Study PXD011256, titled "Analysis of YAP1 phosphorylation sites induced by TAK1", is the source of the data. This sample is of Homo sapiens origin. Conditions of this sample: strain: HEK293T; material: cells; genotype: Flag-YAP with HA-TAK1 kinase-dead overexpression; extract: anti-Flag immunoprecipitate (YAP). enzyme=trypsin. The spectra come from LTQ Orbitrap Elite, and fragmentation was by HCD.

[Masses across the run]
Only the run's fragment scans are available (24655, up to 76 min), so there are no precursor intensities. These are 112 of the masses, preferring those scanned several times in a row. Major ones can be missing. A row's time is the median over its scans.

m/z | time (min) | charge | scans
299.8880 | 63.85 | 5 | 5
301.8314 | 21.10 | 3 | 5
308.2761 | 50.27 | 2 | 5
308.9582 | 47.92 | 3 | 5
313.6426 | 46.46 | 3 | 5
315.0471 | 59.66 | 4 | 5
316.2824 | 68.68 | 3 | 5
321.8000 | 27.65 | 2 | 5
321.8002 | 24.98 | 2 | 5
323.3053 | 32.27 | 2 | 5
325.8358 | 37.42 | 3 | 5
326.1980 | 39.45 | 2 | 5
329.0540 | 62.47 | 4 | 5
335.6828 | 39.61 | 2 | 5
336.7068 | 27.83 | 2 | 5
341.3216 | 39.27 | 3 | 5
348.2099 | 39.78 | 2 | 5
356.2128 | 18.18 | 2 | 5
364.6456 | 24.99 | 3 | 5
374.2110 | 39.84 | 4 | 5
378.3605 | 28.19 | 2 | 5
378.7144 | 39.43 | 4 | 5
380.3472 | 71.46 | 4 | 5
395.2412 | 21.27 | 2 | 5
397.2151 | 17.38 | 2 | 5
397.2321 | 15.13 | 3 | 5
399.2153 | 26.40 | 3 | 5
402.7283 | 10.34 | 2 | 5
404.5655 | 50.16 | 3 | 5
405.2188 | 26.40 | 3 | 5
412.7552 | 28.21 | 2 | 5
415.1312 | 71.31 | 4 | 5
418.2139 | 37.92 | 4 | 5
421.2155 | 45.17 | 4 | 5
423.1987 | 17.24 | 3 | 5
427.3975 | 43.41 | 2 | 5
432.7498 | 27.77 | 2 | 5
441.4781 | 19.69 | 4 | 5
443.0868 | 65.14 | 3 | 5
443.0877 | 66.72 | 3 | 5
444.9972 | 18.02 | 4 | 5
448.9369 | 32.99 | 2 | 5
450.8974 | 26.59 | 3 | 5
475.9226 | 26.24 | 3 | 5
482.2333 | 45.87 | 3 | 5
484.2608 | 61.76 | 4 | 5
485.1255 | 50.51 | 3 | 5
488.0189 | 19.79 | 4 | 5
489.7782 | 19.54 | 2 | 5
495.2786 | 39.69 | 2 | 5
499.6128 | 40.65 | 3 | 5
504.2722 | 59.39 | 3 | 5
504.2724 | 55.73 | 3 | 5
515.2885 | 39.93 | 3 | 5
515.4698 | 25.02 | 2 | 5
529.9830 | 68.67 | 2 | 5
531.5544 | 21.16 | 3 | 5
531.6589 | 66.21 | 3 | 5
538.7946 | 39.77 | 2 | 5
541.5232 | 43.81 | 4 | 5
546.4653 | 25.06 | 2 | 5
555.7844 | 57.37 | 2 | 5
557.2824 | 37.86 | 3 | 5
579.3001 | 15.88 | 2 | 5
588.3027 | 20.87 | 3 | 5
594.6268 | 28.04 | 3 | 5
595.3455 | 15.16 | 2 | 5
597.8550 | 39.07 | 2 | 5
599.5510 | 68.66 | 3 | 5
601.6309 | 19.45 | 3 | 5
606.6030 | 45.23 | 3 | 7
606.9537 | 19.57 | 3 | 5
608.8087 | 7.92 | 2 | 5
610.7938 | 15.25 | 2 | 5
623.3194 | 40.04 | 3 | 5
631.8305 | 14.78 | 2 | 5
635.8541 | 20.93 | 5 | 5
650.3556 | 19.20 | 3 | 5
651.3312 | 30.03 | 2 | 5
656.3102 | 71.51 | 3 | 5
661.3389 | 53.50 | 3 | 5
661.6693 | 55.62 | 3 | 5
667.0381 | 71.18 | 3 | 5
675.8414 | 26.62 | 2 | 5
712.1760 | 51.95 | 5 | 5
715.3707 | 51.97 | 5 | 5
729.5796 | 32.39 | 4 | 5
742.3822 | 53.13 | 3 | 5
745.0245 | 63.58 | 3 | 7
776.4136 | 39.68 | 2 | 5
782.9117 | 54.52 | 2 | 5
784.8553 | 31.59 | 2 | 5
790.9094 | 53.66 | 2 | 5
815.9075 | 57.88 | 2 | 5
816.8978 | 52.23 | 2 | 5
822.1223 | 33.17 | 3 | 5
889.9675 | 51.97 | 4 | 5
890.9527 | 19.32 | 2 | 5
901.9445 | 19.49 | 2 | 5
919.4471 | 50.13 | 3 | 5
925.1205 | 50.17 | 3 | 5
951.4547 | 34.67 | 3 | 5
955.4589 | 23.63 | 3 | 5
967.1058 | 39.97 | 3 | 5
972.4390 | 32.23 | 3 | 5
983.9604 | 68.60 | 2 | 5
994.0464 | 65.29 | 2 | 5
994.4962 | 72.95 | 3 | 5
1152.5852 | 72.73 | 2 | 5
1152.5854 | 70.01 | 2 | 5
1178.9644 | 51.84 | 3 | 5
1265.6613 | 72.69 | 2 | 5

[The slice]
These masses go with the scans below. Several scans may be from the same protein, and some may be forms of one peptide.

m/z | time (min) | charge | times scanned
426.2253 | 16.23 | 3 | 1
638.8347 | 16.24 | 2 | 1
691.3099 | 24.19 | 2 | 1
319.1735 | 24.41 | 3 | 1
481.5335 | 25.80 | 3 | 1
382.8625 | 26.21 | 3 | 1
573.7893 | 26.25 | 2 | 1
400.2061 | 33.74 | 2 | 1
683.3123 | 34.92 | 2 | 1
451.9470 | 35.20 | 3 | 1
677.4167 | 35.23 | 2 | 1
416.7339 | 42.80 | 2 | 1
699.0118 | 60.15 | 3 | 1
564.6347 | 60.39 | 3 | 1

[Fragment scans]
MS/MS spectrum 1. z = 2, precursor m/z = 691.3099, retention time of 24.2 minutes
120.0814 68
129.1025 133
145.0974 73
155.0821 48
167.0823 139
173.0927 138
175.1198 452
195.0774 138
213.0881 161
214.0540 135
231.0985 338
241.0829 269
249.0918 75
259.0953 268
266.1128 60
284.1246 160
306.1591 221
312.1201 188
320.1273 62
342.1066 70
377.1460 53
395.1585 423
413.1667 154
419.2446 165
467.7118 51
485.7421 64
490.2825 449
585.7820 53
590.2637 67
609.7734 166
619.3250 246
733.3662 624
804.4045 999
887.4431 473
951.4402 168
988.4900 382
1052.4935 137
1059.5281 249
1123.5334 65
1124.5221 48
Identified fragments:
145.0974	internal AT-CO
155.0821	internal AT-H2O
173.0927	internal AT
175.1198	y1
231.0985	a2
241.0829	b2-H2O
249.0918	internal TM[+15.9949]
259.0953	b2
306.1591	y2
312.1201	b3-H2O
320.1273	internal ATM[+15.9949]
413.1667	b4-H2O
419.2446	y3
467.7118	y8-NH3^2+
490.2825	y4
619.3250	y5
733.3662	y6
804.4045	y7
887.4431	y8-CH4SO
951.4402	y8
988.4900	y9-CH4SO
1052.4935	y9
1059.5281	y10-CH4SO
1123.5334	y10
Candidates: {"EEATM[+15.9949]ANEALMR": "99%"}

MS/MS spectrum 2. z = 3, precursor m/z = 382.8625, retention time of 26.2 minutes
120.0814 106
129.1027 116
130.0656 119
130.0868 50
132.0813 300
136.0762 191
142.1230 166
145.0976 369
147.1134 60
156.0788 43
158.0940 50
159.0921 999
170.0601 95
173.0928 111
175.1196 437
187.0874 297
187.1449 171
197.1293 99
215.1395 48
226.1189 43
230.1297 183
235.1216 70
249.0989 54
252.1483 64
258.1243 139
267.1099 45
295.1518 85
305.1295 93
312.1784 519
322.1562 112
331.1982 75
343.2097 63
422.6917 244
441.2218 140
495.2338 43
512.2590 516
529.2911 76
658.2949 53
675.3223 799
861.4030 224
Identified fragments:
136.0762	Y immonium
145.0976	internal TA-CO
158.0940	y1-NH3
159.0921	W immonium
173.0928	internal TA
175.1196	y1
187.1449	a2
197.1293	b2-H2O
215.1395	b2
230.1297	internal AW-CO
249.0989	internal EH-H2O
258.1243	internal AW
267.1099	internal EH
295.1518	y2-NH3
312.1784	y2
422.6917	y6-NH3^2+
441.2218	y3
495.2338	y4-NH3
512.2590	y4
658.2949	y5-NH3
675.3223	y5
861.4030	y6
Candidates: {"ITAWYAEHR": "99%"}

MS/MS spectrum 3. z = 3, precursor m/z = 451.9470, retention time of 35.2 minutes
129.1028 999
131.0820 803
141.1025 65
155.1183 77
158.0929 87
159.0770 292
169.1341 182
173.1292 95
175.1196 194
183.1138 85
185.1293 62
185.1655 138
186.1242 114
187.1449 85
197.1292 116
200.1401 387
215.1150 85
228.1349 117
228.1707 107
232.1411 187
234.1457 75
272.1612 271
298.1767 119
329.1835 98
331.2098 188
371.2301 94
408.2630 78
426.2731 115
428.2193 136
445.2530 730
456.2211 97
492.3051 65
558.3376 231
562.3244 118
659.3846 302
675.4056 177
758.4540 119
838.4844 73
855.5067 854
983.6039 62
Identified fragments:
131.0820	a2
158.0929	y1-NH3
159.0770	b2
169.1341	internal PV-CO
175.1196	y1
185.1293	internal AL
197.1292	internal PV
200.1401	internal IN-CO
215.1150	y2-NH3
228.1349	internal IN
228.1707	internal VK
232.1411	y2
272.1612	b3
298.1767	internal PVT
329.1835	internal TIN
331.2098	y3
371.2301	b4
426.2731	internal KPVT
445.2530	y4
492.3051	y9^2+
558.3376	y5
659.3846	y6
758.4540	y7
838.4844	y8-NH3
855.5067	y8
983.6039	y9
Candidates: {"SALVKPVTINVGR": "99%"}

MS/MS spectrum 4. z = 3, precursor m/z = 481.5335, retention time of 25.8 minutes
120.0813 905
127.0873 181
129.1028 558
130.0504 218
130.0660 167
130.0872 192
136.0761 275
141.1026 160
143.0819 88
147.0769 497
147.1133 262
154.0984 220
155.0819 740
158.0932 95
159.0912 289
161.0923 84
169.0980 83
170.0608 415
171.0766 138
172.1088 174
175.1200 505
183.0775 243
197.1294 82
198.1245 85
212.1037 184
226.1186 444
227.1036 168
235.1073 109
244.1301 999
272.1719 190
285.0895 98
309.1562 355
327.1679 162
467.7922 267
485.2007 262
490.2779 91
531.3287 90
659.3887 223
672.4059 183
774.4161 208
Identified fragments: no assignments
Candidates: not identified

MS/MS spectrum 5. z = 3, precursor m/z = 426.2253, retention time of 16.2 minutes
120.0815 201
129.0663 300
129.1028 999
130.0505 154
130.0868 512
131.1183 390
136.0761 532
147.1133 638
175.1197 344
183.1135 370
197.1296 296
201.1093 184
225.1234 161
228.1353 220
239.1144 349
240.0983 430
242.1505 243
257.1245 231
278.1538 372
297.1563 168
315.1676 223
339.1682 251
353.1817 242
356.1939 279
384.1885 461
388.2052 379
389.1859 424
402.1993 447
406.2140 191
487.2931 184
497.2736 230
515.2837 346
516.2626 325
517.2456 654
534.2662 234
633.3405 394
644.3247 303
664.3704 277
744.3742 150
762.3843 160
Identified fragments:
129.1028	y1-H2O
130.0868	y1-NH3
147.1133	y1
183.1135	b2-NH3
228.1353	internal VQ
257.1245	internal QQ
278.1538	y2
297.1563	b3-H2O
315.1676	b3
356.1939	internal VQQ
384.1885	b4-H2O
388.2052	y3-H2O
389.1859	y3-NH3
402.1993	b4
406.2140	y3
497.2736	b5-H2O
515.2837	b5
516.2626	y4-H2O
517.2456	y4-NH3
534.2662	y4
633.3405	y5
644.3247	b6
744.3742	y6-H2O
762.3843	y6
Candidates: {"KADSLEVQQMK": "99%"}

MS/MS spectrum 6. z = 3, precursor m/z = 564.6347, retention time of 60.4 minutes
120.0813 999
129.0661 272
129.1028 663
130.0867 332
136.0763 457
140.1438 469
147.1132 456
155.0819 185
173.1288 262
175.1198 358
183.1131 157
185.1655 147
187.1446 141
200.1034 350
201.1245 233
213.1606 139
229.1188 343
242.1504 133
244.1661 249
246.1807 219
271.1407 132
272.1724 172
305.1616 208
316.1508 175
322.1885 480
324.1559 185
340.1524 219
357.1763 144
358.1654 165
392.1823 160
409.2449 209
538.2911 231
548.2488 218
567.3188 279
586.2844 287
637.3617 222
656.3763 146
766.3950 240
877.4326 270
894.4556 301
Identified fragments:
129.0661	b2
129.1028	y1-H2O
130.0867	y1-NH3
136.0763	Y immonium
147.1132	y1
200.1034	b3
246.1807	y2
271.1407	b4
316.1508	internal SLD
357.1763	internal QEV
392.1823	internal VEY
409.2449	y3
538.2911	y4
586.2844	b7
637.3617	y5
766.3950	y6
877.4326	y7-NH3
894.4556	y7
Candidates: {"AGAASLDVIQEVEYVK": "99%"}

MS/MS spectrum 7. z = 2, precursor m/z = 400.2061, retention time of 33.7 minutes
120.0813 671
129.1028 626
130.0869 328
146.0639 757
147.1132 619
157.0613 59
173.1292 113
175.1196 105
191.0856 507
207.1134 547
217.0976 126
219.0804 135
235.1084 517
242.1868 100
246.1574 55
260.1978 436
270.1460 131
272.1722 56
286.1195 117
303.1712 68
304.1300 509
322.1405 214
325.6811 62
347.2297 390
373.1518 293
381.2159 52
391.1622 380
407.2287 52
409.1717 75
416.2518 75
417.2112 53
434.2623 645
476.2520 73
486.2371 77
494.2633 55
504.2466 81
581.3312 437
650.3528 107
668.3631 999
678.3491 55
Identified fragments:
120.0813	F immonium
129.1028	y1-H2O
130.0869	y1-NH3
147.1132	y1
191.0856	a2
207.1134	internal SF-CO
217.0976	internal SF-H2O
219.0804	b2
235.1084	internal SF
242.1868	y2-H2O
260.1978	y2
304.1300	internal SFS-H2O
322.1405	internal SFS
325.6811	y6-H2O^2+
347.2297	y3
409.1717	internal SFSS
416.2518	y4-H2O
434.2623	y4
581.3312	y5
650.3528	y6-H2O
668.3631	y6
Candidates: {"MSFSSLK": "99%"}

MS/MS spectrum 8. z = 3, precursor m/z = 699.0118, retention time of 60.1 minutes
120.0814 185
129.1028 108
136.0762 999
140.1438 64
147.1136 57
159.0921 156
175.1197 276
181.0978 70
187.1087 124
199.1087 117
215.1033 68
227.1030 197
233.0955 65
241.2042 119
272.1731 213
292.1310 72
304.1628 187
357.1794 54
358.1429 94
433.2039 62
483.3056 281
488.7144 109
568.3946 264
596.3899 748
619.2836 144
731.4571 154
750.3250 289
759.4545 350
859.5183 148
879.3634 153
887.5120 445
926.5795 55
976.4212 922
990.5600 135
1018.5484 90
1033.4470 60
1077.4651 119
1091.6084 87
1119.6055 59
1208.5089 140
Identified fragments:
136.0762	Y immonium
159.0921	W immonium
175.1197	y1
181.0978	internal TP-H2O
199.1087	internal TP
227.1030	internal PE
233.0955	internal MT
292.1310	internal YQ
304.1628	y2
358.1429	internal PEM
433.2039	y3
483.3056	b4
488.7144	y7^2+
568.3946	a5
596.3899	b5
619.2836	y4
731.4571	a6
750.3250	y5
759.4545	b6
859.5183	a7
879.3634	y6
887.5120	b7
976.4212	y7
990.5600	a8
1018.5484	b8
1077.4651	y8
1091.6084	a9
1119.6055	b9
1208.5089	y9
Candidates: {"RVINLYQMTPEMWEER": "99%"}

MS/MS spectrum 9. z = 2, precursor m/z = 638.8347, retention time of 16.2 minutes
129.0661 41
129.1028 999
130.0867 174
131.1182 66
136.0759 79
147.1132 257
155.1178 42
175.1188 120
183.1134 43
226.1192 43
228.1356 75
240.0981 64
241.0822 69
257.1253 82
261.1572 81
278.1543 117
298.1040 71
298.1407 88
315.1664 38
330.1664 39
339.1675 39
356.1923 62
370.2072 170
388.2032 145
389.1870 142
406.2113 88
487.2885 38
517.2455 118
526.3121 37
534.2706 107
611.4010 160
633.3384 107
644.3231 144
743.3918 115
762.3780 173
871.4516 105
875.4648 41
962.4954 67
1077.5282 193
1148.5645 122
The same neutral mass as scan 5, in a different charge state and at about the same time. Shared peaks include scan 5's b3, b6, y1, y2, y3, y4, y5 and y6.
Identified fragments:
129.1028	y1-H2O
130.0867	y1-NH3
147.1132	y1
183.1134	b2-NH3
228.1356	internal VQ
257.1253	internal QQ
278.1543	y2
298.1407	b3-NH3
315.1664	b3
330.1664	internal SLE
356.1923	internal VQQ
388.2032	y3-H2O
389.1870	y3-NH3
406.2113	y3
517.2455	y4-NH3
534.2706	y4
633.3384	y5
644.3231	b6
743.3918	b7
762.3780	y6
871.4516	b8
875.4648	y7
962.4954	y8
1077.5282	y9
1148.5645	y10
Candidates: {"KADSLEVQQMK": "99%"}

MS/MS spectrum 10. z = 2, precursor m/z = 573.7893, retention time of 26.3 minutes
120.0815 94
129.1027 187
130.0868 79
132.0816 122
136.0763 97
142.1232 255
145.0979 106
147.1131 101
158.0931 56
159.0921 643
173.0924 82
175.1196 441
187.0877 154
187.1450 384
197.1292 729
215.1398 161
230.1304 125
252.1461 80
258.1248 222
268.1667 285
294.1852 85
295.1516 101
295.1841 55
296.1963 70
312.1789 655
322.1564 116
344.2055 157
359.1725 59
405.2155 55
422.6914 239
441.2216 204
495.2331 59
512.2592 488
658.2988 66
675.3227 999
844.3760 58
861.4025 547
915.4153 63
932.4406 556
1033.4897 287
Same neutral mass as scan 2, at another charge and at about the same time. Shared peaks include that scan's b2, y1, y2, y3, y4, y5 and y6.
Identified fragments:
136.0763	Y immonium
145.0979	internal TA-CO
158.0931	y1-NH3
159.0921	W immonium
173.0924	internal TA
175.1196	y1
187.1450	a2
197.1292	b2-H2O
215.1398	b2
230.1304	internal AW-CO
258.1248	internal AW
268.1667	b3-H2O
295.1516	y2-NH3
312.1789	y2
359.1725	internal TAW
422.6914	y6-NH3^2+
441.2216	y3
495.2331	y4-NH3
512.2592	y4
658.2988	y5-NH3
675.3227	y5
844.3760	y6-NH3
861.4025	y6
915.4153	y7-NH3
932.4406	y7
1033.4897	y8
Candidates: {"ITAWYAEHR": "99%"}

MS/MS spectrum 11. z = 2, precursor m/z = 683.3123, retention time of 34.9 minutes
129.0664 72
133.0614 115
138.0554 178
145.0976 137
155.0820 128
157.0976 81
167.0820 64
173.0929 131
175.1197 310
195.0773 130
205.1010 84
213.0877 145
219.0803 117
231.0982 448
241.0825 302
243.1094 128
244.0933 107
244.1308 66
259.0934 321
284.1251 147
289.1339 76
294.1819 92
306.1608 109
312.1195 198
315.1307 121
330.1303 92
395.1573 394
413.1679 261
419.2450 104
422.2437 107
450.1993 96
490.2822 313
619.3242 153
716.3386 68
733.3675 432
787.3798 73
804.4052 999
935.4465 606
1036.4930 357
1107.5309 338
Relative to scan 1, this peptide measures about 16.00 Da lighter. The peaks in common include that scan's b2, y1, y2, y3, y4, y5, y6 and y7. Shifted by that mass: scan 1's y8 to 935.4465, y9 to 1036.4930, y10 to 1107.5309.
Identified fragments:
145.0976	internal AT-CO
155.0820	internal AT-H2O
173.0929	internal AT
175.1197	y1
231.0982	a2
241.0825	b2-H2O
244.0933	internal NE
259.0934	b2
289.1339	y2-NH3
306.1608	y2
312.1195	b3-H2O
315.1307	internal ANE
330.1303	b3
413.1679	b4-H2O
419.2450	y3
490.2822	y4
619.3242	y5
716.3386	y6-NH3
733.3675	y6
787.3798	y7-NH3
804.4052	y7
935.4465	y8
1036.4930	y9
1107.5309	y10
Candidates: {"EEATMANEALMR": "99%"}

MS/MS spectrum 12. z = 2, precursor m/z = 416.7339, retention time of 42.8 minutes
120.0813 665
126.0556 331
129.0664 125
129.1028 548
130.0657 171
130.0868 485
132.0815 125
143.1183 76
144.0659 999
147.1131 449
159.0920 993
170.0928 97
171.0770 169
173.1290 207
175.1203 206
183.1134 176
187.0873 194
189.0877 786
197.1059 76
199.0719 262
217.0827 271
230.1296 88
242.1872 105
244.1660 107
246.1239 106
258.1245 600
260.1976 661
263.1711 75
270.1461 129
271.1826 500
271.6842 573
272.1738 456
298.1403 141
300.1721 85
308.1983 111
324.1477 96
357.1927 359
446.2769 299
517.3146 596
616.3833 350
Identified fragments:
129.1028	y1-H2O
130.0868	y1-NH3
147.1131	y1
159.0920	W immonium
189.0877	a2
199.0719	b2-H2O
217.0827	b2
230.1296	internal AW-CO
242.1872	y2-H2O
258.1245	internal AW
260.1976	y2
298.1403	b3-H2O
300.1721	internal WL
357.1927	internal VAW
446.2769	y3
517.3146	y4
616.3833	y5
Candidates: {"DTVAWLK": "99%"}

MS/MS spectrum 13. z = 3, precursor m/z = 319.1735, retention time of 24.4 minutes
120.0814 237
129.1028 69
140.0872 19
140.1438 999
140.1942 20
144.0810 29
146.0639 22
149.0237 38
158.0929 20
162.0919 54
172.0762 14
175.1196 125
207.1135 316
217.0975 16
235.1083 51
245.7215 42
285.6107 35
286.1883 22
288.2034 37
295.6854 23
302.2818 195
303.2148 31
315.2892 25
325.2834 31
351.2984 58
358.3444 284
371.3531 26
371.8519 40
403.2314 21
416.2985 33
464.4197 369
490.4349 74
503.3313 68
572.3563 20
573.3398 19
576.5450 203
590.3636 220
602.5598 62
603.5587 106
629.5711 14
Compared with scan 7, this peptide measures about 156.10 Da heavier. Shifted by that mass: scan 7's y1 to 303.2148 (y2 here), y2 to 416.2985 (y3 here), y3 to 503.3313 (y4 here), y4 to 590.3636 (y5 here).
Identified fragments:
120.0814	F immonium
158.0929	y1-NH3
175.1196	y1
286.1883	y2-NH3
295.6854	y5^2+
303.2148	y2
416.2985	y3
503.3313	y4
572.3563	y5-H2O
573.3398	y5-NH3
590.3636	y5
Candidates: {"MSFSSLKR": "99%"}

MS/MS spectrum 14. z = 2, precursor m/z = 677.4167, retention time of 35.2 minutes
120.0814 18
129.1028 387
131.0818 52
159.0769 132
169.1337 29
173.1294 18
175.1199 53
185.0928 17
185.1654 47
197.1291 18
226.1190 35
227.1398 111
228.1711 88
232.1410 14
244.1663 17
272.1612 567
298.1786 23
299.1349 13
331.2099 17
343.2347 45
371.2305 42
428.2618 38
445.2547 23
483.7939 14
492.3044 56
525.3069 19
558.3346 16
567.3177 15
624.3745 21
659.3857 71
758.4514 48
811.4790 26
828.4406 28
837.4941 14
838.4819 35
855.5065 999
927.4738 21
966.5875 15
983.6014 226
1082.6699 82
The same neutral mass as scan 3, in a different charge state and at about the same time. The peaks in common include scan 3's y3, y4, y5, y6, y7, y8, y9 and y9^2+.
Identified fragments:
131.0818	a2
159.0769	b2
169.1337	internal PV-CO
175.1199	y1
197.1291	internal PV
228.1711	internal VK
232.1410	y2
244.1663	a3
272.1612	b3
298.1786	internal PVT
331.2099	y3
343.2347	a4
371.2305	b4
428.2618	y8^2+
445.2547	y4
483.7939	y9-NH3^2+
492.3044	y9^2+
525.3069	internal PVTIN
558.3346	y5
624.3745	internal PVTINV
659.3857	y6
758.4514	y7
837.4941	y8-H2O
838.4819	y8-NH3
855.5065	y8
983.6014	y9
1082.6699	y10
Candidates: {"SALVKPVTINVGR": "99%"}

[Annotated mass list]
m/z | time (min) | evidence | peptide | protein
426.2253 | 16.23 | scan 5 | KADSLEVQQMK | NF2
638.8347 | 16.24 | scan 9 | KADSLEVQQMK | NF2
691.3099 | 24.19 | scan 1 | EEATM[+15.9949]ANEALMR | NF2
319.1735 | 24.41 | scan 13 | MSFSSLKR | NF2
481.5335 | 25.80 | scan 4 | unassigned | -
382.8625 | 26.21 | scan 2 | ITAWYAEHR | NF2
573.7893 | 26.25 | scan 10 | ITAWYAEHR | NF2
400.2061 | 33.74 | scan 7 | MSFSSLK | NF2
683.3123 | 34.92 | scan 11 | EEATMANEALMR | NF2
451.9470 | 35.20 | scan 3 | SALVKPVTINVGR | DDX41
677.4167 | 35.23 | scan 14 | SALVKPVTINVGR | DDX41
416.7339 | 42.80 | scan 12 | DTVAWLK | NF2
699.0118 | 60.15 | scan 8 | RVINLYQMTPEMWEER | NF2
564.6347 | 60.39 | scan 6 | AGAASLDVIQEVEYVK | DDX41

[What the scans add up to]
- Scans 1, 2, 5, 7, 8, 9, 10, 11, 12 and 13: 7 peptides of Merlin (NF2, P35240). These scans cover residues 9-16, 70-76, 172-196, 312-322 and 365-376 of its 595 residues.
- Scans 3, 6 and 14: 2 peptides of Probable ATP-dependent RNA helicase DDX41 (DDX41, Q9UJV9). These scans cover residues 388-416 of its 622 residues.